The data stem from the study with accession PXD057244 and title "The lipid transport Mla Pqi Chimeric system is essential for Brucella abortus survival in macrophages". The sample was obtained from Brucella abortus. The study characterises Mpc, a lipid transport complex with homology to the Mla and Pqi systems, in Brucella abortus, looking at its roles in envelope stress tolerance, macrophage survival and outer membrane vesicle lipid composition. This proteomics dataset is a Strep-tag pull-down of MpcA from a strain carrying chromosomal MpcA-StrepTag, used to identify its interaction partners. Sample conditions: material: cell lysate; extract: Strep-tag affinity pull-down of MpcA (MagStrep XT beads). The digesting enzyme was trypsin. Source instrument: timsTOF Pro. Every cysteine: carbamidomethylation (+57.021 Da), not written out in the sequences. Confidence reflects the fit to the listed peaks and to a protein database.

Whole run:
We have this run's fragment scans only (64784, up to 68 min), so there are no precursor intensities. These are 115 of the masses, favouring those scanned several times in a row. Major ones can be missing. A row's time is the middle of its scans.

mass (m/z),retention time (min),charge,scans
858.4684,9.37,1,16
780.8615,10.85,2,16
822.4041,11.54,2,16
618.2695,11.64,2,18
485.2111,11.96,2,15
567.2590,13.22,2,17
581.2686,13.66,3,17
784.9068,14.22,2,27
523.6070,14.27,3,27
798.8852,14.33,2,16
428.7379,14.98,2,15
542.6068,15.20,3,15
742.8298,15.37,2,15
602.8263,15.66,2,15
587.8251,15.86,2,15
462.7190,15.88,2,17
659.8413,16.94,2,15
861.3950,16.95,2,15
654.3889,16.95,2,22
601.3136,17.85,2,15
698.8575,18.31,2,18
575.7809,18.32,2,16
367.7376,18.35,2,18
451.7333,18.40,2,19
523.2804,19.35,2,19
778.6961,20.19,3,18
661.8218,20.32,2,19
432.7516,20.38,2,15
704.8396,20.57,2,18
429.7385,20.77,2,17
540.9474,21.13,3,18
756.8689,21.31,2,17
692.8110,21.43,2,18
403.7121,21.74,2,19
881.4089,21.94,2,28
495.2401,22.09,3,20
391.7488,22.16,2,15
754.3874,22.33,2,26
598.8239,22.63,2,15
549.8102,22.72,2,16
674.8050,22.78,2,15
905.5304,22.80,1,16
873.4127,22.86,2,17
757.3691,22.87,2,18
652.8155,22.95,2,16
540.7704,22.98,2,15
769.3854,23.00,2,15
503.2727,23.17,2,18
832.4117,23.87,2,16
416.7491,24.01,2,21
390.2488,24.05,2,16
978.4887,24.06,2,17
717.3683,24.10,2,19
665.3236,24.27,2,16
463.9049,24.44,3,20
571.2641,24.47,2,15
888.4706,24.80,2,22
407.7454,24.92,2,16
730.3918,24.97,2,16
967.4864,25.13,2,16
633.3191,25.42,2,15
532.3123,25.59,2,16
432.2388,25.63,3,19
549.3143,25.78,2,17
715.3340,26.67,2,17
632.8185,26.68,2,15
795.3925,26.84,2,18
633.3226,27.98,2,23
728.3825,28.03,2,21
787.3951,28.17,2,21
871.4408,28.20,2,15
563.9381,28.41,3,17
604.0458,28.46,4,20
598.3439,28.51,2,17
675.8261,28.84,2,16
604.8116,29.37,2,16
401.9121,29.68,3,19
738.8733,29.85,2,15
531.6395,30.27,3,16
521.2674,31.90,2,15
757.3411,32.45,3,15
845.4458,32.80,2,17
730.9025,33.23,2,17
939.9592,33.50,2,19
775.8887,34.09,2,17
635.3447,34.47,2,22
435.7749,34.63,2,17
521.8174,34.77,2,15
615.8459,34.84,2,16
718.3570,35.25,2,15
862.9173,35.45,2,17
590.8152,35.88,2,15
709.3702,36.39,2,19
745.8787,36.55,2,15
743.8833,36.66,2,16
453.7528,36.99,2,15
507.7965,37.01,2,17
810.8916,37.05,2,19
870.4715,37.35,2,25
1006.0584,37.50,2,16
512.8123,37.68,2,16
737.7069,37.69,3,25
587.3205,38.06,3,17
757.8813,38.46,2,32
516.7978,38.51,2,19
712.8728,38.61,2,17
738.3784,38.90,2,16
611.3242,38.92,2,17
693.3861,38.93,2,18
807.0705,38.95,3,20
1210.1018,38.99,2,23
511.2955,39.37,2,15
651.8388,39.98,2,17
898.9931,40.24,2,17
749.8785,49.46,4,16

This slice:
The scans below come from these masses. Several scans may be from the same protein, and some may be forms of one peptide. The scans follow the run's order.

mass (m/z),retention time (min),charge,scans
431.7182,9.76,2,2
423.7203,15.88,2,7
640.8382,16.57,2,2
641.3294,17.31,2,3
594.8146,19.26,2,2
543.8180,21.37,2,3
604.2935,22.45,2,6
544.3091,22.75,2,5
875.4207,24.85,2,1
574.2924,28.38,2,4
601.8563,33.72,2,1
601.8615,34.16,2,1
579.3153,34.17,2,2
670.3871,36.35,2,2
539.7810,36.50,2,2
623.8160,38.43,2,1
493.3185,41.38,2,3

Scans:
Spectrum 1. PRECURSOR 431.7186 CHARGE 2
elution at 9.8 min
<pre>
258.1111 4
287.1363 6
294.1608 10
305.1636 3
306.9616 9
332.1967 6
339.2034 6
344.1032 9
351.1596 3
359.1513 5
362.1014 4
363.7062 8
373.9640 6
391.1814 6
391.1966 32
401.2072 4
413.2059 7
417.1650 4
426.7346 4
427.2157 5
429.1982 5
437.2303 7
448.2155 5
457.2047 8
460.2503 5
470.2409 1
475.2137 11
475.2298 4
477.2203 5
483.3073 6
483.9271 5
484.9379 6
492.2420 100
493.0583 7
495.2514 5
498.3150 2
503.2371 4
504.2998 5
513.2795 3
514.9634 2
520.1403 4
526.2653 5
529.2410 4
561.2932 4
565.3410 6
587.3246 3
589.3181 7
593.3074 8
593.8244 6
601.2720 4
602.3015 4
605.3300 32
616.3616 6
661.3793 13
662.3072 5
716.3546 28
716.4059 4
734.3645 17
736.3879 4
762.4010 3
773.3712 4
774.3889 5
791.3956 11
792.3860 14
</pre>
Assignment: AGELTSER, almost certain
Source protein: PepF, oligoendopeptidase F (pepF, Q57A02)
Annotated peaks: 492.2420: y4, 391.1966: y3, 605.3300: y5, 475.2137: y4-NH3, 791.3956: y7, 294.1608: y5-H2O++, 287.1363: y2-NH3, 258.1111: b3, 401.2072: internal-GELT, 587.3246: y5-H2O

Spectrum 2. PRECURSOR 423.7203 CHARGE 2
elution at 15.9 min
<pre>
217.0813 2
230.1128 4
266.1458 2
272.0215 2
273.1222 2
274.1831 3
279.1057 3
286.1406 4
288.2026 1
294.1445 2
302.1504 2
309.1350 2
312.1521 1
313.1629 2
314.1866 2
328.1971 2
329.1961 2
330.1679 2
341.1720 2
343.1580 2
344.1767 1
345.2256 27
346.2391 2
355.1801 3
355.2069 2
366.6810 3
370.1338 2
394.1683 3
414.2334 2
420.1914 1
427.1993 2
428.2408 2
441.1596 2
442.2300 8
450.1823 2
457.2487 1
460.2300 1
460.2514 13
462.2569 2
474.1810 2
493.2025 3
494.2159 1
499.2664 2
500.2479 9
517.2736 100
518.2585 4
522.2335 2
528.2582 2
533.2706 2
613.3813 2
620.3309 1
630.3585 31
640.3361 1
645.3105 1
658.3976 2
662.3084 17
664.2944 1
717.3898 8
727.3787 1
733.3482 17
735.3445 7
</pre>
Assignment: ESLGDAVR, almost certain
Source protein: PepF, oligoendopeptidase F (pepF, Q57A02)
Annotated peaks: 517.2736: y5, 630.3585: y6, 345.2256: y3, 460.2514: y4, 500.2479: y5-NH3, 717.3898: y7, 286.1406: internal-LGD, 328.1971: y3-NH3, 217.0813: b2, 330.1679: b3, 499.2664: y5-H2O, 312.1521: b3-H2O

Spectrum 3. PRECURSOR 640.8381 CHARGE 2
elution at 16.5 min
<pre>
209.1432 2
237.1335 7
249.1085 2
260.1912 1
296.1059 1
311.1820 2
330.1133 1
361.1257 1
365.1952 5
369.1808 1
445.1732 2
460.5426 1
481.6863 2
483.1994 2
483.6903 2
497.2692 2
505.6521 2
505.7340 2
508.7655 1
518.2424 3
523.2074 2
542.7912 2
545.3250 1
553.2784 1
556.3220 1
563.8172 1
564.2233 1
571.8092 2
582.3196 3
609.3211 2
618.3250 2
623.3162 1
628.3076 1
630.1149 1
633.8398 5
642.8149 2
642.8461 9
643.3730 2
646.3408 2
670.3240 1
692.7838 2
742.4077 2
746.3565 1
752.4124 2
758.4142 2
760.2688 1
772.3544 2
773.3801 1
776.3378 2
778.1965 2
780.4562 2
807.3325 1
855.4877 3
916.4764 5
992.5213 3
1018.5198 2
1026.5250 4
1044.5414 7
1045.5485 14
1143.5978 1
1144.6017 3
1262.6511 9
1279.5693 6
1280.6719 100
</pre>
Assignment: HVQGTLNGIGER, highly likely
Source protein: Citramalate synthase (BruAb1_0698, Q57E61)
Annotated peaks: 1280.6719: precursor, 237.1335: b2, 1044.5414: y10, 365.1952: b3, 916.4764: y9, 1026.5250: y10-H2O, 209.1432: a2, 618.3250: b6-H2O, 758.4142: y7, 628.3076: y6-NH3, 1143.5978: y11

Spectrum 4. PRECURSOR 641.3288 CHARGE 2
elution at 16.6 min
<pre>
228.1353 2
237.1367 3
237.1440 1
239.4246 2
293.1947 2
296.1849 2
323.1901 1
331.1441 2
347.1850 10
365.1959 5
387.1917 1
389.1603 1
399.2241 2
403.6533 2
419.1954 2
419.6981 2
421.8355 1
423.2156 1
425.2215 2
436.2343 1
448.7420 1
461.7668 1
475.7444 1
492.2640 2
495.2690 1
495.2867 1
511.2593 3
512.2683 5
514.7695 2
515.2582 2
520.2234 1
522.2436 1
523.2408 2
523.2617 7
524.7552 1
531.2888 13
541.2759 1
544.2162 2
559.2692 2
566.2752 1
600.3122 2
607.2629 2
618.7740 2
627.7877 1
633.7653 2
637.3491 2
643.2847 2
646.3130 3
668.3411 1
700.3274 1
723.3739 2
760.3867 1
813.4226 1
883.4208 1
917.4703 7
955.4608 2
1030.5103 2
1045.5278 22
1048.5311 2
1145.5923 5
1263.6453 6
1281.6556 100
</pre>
Compared with scan 3, this peptide measures about 0.98 Da heavier. Shared peaks include scan 3's b2 and b3. Moved by the same mass: that scan's y9 to 917.4703, y10 to 1045.5278.
Assignment: HVQGTLN(deam)GIGER, about even
Source protein: Citramalate synthase (BruAb1_0698, Q57E61), if the peptide is right
Annotated peaks: 1281.6556: precursor, 1045.5278: y10, 531.2888: y5, 347.1850: b3-H2O, 917.4703: y9, 523.2617: b5, 365.1959: b3, 237.1367: b2, 646.3130: y6, 228.1353: internal-GIG, 399.2241: internal-LN(deam)GI, 495.2690: a5

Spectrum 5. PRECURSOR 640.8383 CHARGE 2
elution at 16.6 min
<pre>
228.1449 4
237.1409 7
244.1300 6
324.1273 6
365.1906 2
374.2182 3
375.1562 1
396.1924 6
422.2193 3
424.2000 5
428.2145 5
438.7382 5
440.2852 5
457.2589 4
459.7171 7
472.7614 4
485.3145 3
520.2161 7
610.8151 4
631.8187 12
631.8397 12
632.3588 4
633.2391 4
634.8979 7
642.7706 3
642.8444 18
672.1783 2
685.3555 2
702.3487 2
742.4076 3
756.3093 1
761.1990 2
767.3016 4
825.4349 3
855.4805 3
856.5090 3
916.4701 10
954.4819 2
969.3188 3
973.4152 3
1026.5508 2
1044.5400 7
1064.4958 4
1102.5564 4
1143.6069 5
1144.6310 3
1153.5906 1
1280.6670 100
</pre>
The same precursor as scan 3 and at about the same time. Shared peaks include that scan's b3, y9, y10 and y11.
Assignment: HVQGTLNGIGER, highly likely
Source protein: Citramalate synthase (BruAb1_0698, Q57E61)
Annotated peaks: 1280.6670: precursor, 631.8397: precursor-H2O++, 916.4701: y9, 1044.5400: y10, 1143.6069: y11, 422.2193: b4, 365.1906: b3

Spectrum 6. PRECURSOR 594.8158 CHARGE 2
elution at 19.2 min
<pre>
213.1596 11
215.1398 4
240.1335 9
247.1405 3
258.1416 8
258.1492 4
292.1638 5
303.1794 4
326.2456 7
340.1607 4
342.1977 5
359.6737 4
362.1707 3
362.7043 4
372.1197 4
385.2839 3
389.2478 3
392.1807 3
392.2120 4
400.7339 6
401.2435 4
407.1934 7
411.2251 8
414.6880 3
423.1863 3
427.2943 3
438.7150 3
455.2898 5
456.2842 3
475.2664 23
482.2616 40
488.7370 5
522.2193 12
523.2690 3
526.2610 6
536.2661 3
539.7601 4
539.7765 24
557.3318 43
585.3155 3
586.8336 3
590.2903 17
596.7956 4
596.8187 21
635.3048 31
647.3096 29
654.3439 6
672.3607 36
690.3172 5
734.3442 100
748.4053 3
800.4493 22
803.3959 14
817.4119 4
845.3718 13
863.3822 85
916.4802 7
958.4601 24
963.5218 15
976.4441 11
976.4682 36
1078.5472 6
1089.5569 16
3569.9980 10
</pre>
Assignment: VLIESGDATGAR, almost certain
Source protein: Citramalate synthase (BruAb1_0698, Q57E61)
Annotated peaks: 734.3442: y8, 863.3822: y9, 976.4682: y10, 647.3096: y7, 958.4601: y10-H2O, 475.2664: y5, 590.2903: y6, 1089.5569: y11, 845.3718: y9-H2O, 213.1596: b2, 326.2456: b3, 488.7370: y10++, 455.2898: b4, 303.1794: y3, 536.2661: y11-H2O++, 427.2943: a4, 423.1863: y9-H2O++

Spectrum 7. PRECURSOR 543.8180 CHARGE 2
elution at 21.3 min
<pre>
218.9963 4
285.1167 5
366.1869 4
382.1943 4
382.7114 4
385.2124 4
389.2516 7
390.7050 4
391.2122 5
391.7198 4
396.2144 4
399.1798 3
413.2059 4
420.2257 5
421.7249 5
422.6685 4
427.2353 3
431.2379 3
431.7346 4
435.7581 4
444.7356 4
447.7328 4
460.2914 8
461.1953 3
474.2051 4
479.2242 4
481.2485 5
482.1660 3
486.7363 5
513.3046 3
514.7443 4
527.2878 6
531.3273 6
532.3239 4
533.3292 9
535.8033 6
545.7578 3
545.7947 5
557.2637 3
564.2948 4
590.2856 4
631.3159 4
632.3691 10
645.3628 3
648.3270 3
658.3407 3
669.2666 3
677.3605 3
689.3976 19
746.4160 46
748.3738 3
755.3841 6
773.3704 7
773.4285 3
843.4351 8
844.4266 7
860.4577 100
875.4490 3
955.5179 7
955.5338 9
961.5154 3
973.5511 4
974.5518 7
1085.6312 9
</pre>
Assignment: ILNGGTAAITR, almost certain
Source protein: Citramalate synthase (BruAb1_0698, Q57E61)
Annotated peaks: 860.4577: y9, 746.4160: y8, 689.3976: y7, 632.3691: y6, 955.5338: y10-H2O, 843.4351: y9-NH3, 460.2914: y4, 389.2516: y3, 531.3273: y5, 421.7249: y9-H2O++, 973.5511: y10, 513.3046: y5-H2O

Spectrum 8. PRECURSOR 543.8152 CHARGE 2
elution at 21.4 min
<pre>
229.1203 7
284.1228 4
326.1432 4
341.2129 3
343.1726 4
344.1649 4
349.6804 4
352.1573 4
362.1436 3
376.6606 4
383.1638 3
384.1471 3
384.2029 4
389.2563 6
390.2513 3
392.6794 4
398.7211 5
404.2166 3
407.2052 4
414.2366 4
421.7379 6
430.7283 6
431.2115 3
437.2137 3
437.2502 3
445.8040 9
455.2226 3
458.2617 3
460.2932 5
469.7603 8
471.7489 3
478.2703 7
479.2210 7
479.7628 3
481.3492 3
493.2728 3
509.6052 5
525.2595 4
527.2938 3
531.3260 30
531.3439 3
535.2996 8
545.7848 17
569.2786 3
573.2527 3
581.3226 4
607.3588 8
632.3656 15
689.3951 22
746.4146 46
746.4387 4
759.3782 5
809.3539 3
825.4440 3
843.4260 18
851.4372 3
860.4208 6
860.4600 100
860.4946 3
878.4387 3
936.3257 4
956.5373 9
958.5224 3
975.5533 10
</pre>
Same precursor as scan 7 and at about the same time. Recurring here: scan 7's y3, y4, y5, y6, y7, y8 and y9.
Assignment: ILNGGTAAITR, almost certain
Source protein: Citramalate synthase (BruAb1_0698, Q57E61)
Annotated peaks: 860.4600: y9, 746.4146: y8, 531.3260: y5, 689.3951: y7, 843.4260: y9-NH3, 632.3656: y6, 535.2996: precursor-NH3++, 478.2703: y10-H2O++, 389.2563: y3, 430.7283: y9++, 460.2932: y4, 341.2129: b3, 437.2502: b5-H2O

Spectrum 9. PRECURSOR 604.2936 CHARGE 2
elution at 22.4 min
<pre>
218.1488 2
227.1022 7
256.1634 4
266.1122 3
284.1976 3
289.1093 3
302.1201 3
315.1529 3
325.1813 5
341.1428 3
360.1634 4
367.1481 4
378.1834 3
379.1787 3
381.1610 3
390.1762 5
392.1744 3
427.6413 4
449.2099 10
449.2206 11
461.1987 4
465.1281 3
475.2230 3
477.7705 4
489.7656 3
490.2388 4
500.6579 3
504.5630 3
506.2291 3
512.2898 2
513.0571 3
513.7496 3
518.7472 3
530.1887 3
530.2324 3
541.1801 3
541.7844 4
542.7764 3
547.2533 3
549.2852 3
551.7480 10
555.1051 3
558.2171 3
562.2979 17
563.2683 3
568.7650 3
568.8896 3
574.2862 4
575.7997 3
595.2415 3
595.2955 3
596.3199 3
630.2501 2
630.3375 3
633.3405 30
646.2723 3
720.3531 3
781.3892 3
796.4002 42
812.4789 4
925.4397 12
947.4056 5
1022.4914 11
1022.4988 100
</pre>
Assignment: ANPEYALACAK, almost certain
Source protein: Citramalate synthase (BruAb1_0698, Q57E61)
Annotated peaks: 1022.4988: y9, 796.4002: y7, 633.3405: y6, 562.2979: y5, 925.4397: y8, 449.2206: y4, 227.1022: internal-PE, 256.1634: internal-ALA, 461.1987: internal-PEYA, 574.2862: internal-PEYAL, 558.2171: b5-NH3, 646.2723: b6, 595.2955: precursor-H2O++, 266.1122: b3-NH3, 568.7650: y10++, 341.1428: internal-NPE, 378.1834: y3, 218.1488: y2

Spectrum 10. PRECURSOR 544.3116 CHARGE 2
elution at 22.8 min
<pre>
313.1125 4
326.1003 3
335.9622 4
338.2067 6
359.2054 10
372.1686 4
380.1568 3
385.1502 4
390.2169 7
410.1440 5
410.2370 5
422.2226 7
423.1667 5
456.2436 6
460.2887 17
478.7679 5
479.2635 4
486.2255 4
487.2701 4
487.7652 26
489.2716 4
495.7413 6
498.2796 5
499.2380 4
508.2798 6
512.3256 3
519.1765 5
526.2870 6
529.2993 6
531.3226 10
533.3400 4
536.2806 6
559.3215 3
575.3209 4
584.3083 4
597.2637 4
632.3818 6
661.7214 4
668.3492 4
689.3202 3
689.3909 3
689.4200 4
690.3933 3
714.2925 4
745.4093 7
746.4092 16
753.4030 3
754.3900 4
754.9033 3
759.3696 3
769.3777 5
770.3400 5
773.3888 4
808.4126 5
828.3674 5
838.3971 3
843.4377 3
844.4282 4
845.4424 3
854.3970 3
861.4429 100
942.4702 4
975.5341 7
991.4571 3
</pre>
Against scan 7, the neutral mass is about 0.99 Da heavier. The peaks in common include scan 7's y4, y5, y7 and y8. Shifted by that mass: that scan's y9 to 861.4429.
Assignment: ILN(deam)GGTAAITR, almost certain
Source protein: Citramalate synthase (BruAb1_0698, Q57E61)
Annotated peaks: 861.4429: y9, 487.7652: y10++, 460.2887: y4, 746.4092: y8, 531.3226: y5, 422.2226: y9-H2O++, 456.2436: b5, 478.7679: y10-H2O++, 689.3909: y7, 843.4377: y9-H2O

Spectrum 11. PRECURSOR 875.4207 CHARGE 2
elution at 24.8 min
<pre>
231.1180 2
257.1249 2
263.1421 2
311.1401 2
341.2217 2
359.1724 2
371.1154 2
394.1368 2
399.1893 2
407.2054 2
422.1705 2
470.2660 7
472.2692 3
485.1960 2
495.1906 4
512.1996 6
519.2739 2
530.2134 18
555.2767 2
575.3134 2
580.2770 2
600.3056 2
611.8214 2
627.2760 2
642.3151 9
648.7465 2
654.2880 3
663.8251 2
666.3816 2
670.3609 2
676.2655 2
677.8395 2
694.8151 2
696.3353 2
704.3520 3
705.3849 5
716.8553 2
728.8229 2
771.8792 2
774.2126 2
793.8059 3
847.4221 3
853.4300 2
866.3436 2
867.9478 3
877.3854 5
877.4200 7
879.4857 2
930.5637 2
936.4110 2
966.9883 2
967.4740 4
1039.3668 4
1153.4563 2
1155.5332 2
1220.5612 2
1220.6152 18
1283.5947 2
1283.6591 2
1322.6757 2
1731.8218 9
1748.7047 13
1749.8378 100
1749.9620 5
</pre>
Assignment: DGQQTPGVDFSVEDKK, highly likely
Source protein: Citramalate synthase (BruAb1_0698, Q57E61)
Annotated peaks: 1749.8378: precursor, 530.2134: b5, 1220.6152: y11, 705.3849: y6, 967.4740: y8, 519.2739: y4, 627.2760: b6, 716.8553: y13-NH3++

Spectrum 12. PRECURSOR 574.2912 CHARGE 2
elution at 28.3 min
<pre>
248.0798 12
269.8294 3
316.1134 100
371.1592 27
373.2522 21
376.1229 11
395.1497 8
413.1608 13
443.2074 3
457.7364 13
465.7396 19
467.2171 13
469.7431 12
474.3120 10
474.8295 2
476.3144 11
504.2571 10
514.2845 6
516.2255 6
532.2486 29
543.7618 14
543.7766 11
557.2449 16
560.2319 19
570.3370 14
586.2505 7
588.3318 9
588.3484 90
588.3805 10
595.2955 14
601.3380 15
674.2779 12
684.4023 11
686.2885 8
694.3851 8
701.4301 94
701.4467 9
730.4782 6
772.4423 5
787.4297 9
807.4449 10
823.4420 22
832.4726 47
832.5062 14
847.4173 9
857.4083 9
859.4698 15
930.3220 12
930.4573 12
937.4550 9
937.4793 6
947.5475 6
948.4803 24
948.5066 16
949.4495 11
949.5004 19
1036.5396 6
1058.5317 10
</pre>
Assignment: AEDMINTVVR, almost certain
Source protein: PepF, oligoendopeptidase F (pepF, Q57A02)
Annotated peaks: 316.1134: b3, 701.4301: y6, 588.3484: y5, 832.4726: y7, 373.2522: y3, 465.7396: y8-NH3++, 560.2319: b5, 570.3370: y5-H2O, 674.2779: b6, 930.4573: y8-NH3, 684.4023: y6-NH3, 474.3120: y4, 1058.5317: y9-H2O

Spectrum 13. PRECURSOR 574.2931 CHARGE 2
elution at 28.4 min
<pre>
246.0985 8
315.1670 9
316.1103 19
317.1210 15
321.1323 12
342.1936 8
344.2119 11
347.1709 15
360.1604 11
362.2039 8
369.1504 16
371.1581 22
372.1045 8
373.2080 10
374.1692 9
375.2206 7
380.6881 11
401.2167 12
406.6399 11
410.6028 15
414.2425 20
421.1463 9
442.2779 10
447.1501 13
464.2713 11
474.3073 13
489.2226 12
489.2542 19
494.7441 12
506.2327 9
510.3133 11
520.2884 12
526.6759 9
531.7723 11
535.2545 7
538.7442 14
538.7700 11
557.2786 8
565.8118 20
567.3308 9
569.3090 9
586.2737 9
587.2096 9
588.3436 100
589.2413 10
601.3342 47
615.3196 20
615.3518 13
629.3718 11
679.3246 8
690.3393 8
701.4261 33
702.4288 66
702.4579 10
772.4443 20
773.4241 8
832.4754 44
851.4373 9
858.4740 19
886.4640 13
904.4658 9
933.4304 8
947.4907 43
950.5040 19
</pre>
The same precursor as scan 12 and at about the same time. Shared peaks include scan 12's b3, y4, y5, y6 and y7.
Assignment: AEDMINTVVR, almost certain
Source protein: PepF, oligoendopeptidase F (pepF, Q57A02)
Annotated peaks: 588.3436: y5, 832.4754: y7, 947.4907: y8, 701.4261: y6, 316.1103: b3, 474.3073: y4, 447.1501: b4, 538.7700: y9++, 315.1670: internal-NTV

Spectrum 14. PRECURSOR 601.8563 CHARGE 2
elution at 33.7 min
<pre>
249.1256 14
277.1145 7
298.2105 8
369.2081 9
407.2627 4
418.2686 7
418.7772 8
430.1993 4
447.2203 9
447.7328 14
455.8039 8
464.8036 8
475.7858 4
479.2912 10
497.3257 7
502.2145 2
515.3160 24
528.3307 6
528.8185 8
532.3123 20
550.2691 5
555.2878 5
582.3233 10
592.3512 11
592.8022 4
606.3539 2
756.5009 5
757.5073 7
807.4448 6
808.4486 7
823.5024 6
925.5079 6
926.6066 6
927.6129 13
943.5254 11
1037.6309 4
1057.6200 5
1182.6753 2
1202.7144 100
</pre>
Assignment: FELGIKPASLK, highly likely
Source protein: Citramalate synthase (BruAb1_0698, Q57E61)
Annotated peaks: 1202.7144: precursor, 515.3160: y5, 249.1256: a2, 943.5254: b9, 447.2203: b4, 528.8185: b10++, 277.1145: b2, 418.2686: y4, 528.3307: y10++, 926.6066: y9, 925.5079: b9-H2O, 756.5009: y7, 407.2627: y8++, 1037.6309: y10-H2O

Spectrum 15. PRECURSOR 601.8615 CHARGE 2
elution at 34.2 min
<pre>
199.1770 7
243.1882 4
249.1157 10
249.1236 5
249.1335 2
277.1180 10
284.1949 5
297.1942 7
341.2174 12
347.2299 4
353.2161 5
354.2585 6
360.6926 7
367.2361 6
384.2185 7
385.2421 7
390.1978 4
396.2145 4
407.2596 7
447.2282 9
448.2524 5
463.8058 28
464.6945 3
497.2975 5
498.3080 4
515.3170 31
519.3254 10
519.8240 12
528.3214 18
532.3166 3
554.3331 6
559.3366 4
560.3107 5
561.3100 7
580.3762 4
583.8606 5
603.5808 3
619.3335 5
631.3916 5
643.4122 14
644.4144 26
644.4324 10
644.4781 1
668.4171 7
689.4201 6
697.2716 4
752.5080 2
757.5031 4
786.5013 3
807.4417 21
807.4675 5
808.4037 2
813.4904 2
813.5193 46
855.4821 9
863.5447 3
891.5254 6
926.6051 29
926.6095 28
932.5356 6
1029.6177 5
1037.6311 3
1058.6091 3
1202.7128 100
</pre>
The same precursor as scan 14 and at about the same time. Recurring here: scan 14's b2, b4, y5, y8++, y9 and y10++.
Assignment: FELGIKPASLK, almost certain
Source protein: Citramalate synthase (BruAb1_0698, Q57E61)
Annotated peaks: 1202.7128: precursor, 813.5193: y8, 515.3170: y5, 926.6051: y9, 463.8058: y9++, 528.3214: y10++, 643.4122: y6, 519.8240: y10-H2O++ iso1, 277.1180: b2, 519.3254: y10-H2O++, 447.2282: b4, 297.1942: internal-KPA, 384.2185: b7-H2O++, 407.2596: y8++, 284.1949: internal-LGI, 249.1236: a2, 560.3107: b5, 347.2299: y3, 390.1978: b3, 1037.6311: y10-H2O, 532.3166: a5

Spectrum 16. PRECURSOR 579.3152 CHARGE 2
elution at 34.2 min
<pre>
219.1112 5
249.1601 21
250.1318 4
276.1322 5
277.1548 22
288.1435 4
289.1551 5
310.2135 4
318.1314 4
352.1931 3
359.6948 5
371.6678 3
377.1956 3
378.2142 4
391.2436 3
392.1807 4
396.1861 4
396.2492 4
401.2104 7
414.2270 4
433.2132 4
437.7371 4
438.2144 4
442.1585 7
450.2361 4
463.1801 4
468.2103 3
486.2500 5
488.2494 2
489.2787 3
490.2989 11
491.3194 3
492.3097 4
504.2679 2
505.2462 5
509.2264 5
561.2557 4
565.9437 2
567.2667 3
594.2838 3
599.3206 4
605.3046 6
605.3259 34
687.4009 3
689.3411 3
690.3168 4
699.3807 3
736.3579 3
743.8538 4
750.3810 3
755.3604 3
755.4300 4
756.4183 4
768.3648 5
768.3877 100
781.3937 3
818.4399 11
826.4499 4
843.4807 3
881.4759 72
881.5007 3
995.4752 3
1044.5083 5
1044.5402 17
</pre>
Assignment: IYIYDTTLR, almost certain
Source protein: Citramalate synthase (BruAb1_0698, Q57E61)
Annotated peaks: 768.3877: y6, 881.4759: y7, 605.3259: y5, 277.1548: b2, 249.1601: a2, 1044.5402: y8, 490.2989: y4, 392.1807: internal-IYD, 318.1314: internal-DTT, 750.3810: y6-H2O

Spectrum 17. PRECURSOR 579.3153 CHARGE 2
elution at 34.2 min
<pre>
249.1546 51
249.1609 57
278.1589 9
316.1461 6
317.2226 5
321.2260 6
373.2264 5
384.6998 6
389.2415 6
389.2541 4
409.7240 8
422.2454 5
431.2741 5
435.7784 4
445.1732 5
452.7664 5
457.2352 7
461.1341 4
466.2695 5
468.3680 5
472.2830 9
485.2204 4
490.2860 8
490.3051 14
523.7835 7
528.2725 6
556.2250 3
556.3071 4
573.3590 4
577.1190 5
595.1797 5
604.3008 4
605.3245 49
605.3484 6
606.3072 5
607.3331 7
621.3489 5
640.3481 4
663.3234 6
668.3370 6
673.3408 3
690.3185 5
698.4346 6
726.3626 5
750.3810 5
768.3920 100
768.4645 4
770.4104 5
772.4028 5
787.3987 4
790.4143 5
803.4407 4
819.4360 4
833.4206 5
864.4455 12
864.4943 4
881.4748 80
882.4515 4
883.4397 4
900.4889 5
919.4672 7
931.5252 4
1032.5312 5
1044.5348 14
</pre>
The same precursor as scan 16 and at about the same time. Recurring here: that scan's y4, y5, y6, y7 and y8.
Assignment: IYIYDTTLR, almost certain
Source protein: Citramalate synthase (BruAb1_0698, Q57E61)
Annotated peaks: 768.3920: y6, 881.4748: y7, 249.1609: a2, 605.3245: y5, 490.3051: y4, 1044.5348: y8, 864.4455: y7-NH3, 472.2830: y4-H2O, 384.6998: y6++, 668.3370: b5, 750.3810: y6-H2O, 389.2541: y3

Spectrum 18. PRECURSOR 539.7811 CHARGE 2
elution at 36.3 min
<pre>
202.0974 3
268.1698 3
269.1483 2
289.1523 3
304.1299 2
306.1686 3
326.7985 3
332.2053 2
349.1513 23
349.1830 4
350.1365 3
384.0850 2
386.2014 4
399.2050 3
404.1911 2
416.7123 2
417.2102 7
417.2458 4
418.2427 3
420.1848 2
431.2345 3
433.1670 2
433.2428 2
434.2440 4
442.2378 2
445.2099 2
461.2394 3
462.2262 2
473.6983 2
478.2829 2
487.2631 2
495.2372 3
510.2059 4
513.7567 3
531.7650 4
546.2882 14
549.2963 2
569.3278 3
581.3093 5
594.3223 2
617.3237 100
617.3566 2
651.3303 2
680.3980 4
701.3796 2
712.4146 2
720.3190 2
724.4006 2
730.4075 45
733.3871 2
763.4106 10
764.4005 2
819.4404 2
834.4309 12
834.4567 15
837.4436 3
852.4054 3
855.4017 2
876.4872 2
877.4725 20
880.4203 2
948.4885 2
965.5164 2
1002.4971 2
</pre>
Assignment: SNFIAELER, almost certain
Source protein: Citramalate synthase (BruAb1_0698, Q57E61)
Annotated peaks: 617.3237: y5, 730.4075: y6, 349.1513: b3, 877.4725: y7, 546.2882: y4, 417.2458: y3, 461.2394: internal-FIAE, 487.2631: y8-H2O++, 445.2099: b4-NH3, 462.2262: b4

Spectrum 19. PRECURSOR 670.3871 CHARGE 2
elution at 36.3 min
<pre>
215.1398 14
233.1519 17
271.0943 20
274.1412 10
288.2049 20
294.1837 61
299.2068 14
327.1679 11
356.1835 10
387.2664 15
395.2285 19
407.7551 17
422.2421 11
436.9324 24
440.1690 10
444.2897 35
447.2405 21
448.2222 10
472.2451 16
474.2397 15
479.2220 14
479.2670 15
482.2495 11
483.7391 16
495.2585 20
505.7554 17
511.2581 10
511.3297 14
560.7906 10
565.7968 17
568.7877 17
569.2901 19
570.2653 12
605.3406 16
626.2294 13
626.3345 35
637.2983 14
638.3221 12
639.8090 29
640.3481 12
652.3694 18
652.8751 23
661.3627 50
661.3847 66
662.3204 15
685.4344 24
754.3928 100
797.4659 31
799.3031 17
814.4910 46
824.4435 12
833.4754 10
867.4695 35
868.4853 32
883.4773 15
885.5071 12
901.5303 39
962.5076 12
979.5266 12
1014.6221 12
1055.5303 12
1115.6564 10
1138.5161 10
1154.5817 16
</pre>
Assignment: QPTLSQQLGVLR, highly likely
Source protein: Transcriptional regulator, ArsR family (BruAb2_0766, Q577L7)
Annotated peaks: 661.3847: precursor-H2O++, 444.2897: y4, 685.4344: y6, 288.2049: y2, 387.2664: y3, 638.3221: b6-NH3, 327.1679: b3, 422.2421: b4-H2O

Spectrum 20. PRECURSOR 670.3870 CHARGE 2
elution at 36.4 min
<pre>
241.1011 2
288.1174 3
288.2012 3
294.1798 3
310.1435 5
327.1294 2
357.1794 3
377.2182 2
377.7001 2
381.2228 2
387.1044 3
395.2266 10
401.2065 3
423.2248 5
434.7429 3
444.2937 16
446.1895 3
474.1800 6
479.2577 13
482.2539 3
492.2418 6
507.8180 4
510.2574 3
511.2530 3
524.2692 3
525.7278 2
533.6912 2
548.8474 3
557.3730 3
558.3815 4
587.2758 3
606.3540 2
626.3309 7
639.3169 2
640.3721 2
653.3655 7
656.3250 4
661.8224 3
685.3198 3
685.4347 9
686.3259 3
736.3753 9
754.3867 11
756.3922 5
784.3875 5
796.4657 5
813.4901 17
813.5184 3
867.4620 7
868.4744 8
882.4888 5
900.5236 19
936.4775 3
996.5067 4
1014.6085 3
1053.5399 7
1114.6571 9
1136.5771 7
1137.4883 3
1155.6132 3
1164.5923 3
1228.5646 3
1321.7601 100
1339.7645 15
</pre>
The same precursor as scan 19 and at about the same time. Shared peaks include that scan's y2, y4 and y6.
Assignment: QPTLSQQLGVLR, almost certain
Source protein: Transcriptional regulator, ArsR family (BruAb2_0766, Q577L7)
Annotated peaks: 900.5236: y8, 813.4901: y7, 444.2937: y4, 1339.7645: precursor, 1114.6571: y10, 685.4347: y6, 310.1435: b3-NH3, 796.4657: y7-NH3, 423.2248: b4-NH3, 936.4775: b9-NH3, 510.2574: b5-NH3, 557.3730: y5, 288.2012: y2, 606.3540: y11++
Likely interfering peptide: DATGEIQFGQFK/2 at m/z 670.82, with 288.1174: b3, 294.1798: y2, 474.1800: b5, 479.2577: y4, 626.3309: y5, 754.3867: y6, 996.5067: y8

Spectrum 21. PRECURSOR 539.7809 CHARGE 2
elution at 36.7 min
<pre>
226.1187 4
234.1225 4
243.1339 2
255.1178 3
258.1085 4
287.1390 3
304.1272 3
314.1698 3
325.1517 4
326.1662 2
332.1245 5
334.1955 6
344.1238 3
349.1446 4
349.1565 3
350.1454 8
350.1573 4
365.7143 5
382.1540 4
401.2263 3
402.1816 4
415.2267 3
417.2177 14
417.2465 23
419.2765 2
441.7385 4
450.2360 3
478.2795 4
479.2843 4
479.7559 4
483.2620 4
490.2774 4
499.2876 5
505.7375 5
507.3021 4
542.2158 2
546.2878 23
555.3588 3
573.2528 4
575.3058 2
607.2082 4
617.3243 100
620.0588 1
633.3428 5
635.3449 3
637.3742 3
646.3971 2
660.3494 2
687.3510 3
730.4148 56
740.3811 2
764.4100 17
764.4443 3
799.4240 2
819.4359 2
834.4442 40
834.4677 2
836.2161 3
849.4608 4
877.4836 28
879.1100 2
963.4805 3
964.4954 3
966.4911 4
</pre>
Same precursor as scan 18 and at about the same time. Shared peaks include that scan's b3, y3, y4, y5, y6 and y7.
Assignment: SNFIAELER, almost certain
Source protein: Citramalate synthase (BruAb1_0698, Q57E61)
Annotated peaks: 617.3243: y5, 730.4148: y6, 877.4836: y7, 546.2878: y4, 417.2465: y3, 365.7143: y6++, 332.1245: b3-NH3, 349.1565: b3, 287.1390: y2-NH3, 243.1339: internal-EL

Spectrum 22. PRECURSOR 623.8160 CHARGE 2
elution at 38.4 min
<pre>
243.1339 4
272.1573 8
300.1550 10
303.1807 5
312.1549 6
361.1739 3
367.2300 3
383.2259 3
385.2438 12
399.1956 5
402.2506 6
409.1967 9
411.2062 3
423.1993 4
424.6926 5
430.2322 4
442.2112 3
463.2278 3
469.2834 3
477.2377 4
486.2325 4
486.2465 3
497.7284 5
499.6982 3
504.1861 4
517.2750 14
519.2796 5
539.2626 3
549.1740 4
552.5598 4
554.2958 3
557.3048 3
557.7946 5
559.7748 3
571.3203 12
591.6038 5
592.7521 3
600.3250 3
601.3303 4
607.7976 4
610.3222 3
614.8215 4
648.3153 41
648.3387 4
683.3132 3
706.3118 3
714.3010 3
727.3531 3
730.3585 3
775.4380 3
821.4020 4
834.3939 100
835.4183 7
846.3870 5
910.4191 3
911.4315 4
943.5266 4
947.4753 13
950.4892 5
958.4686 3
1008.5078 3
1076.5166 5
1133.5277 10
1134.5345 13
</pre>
Assignment: IGEIWMDVQR, almost certain
Source protein: PepF, oligoendopeptidase F (pepF, Q57A02)
Annotated peaks: 834.3939: y6, 648.3153: y5, 517.2750: y4, 947.4753: y7, 1134.5345: y9 iso1, 300.1550: b3, 1133.5277: y9, 272.1573: a3, 402.2506: y3, 303.1807: y2, 1076.5166: y8, 243.1339: internal-EI, 614.8215: precursor-H2O++, 486.2325: internal-GEIW, 730.3585: b6

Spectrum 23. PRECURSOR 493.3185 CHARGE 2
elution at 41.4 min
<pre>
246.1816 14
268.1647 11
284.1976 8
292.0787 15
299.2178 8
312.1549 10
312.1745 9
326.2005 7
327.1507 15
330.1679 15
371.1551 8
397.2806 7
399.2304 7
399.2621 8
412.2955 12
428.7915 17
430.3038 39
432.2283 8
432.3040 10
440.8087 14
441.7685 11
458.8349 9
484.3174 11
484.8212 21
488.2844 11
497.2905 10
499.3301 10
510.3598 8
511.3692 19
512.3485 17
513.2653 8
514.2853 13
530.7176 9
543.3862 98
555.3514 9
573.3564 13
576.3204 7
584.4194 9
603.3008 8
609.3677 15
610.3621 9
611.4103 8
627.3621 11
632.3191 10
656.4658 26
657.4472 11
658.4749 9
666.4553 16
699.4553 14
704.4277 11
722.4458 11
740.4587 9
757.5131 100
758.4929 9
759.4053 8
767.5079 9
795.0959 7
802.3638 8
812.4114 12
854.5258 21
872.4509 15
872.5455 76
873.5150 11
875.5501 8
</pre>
Assignment: LDTLIALVK, almost certain
Source protein: Citramalate synthase (BruAb1_0698, Q57E61)
Annotated peaks: 757.5131: y7, 543.3862: y5, 872.5455: y8, 430.3038: y4, 656.4658: y6, 854.5258: y8-H2O, 330.1679: b3, 609.3677: b6-H2O, 246.1816: y2, 722.4458: b7-H2O, 484.3174: precursor-H2O++, 627.3621: b6, 312.1549: b3-H2O, 740.4587: b7, 399.2621: internal-TLIA, 284.1976: internal-ALV, 397.2806: internal-IALV

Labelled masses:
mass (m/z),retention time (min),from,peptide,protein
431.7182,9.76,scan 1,AGELTSER,pepF
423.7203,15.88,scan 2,ESLGDAVR,pepF
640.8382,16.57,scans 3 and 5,HVQGTLNGIGER,Citramalate synthase (Q57E61)
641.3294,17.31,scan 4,HVQGTLN(deam)GIGER (uncertain),"Citramalate synthase (Q57E61), if the peptide is right"
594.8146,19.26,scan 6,VLIESGDATGAR,Citramalate synthase (Q57E61)
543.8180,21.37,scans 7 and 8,ILNGGTAAITR,Citramalate synthase (Q57E61)
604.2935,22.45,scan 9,ANPEYALACAK,Citramalate synthase (Q57E61)
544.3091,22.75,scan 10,ILN(deam)GGTAAITR,Citramalate synthase (Q57E61)
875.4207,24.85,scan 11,DGQQTPGVDFSVEDKK,Citramalate synthase (Q57E61)
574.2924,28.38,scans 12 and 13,AEDMINTVVR,pepF
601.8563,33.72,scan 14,FELGIKPASLK,Citramalate synthase (Q57E61)
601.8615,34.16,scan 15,FELGIKPASLK,Citramalate synthase (Q57E61)
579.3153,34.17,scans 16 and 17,IYIYDTTLR,Citramalate synthase (Q57E61)
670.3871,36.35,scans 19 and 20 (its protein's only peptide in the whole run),QPTLSQQLGVLR,"Transcriptional regulator, ArsR family (Q577L7) (rests on one peptide)"
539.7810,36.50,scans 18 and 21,SNFIAELER,Citramalate synthase (Q57E61)
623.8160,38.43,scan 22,IGEIWMDVQR,pepF
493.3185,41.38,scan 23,LDTLIALVK,Citramalate synthase (Q57E61)

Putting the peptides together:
- Scans 1, 2, 12, 13 and 22: 4 peptides of PepF, oligoendopeptidase F (pepF, Q57A02). These scans cover residues 471-480 and 497-522 of its 620 residues.
- Scans 3, 5, 6, 7, 8, 9, 10, 11, 14, 15, 16, 17, 18, 21 and 23: 9 peptides of Citramalate synthase (BruAb1_0698, Q57E61). These scans cover residues 6-30, 152-162, 227-238, 261-271, 341-349, 361-369 and 476-498 of its 537 residues. Scan 4 may belong here too.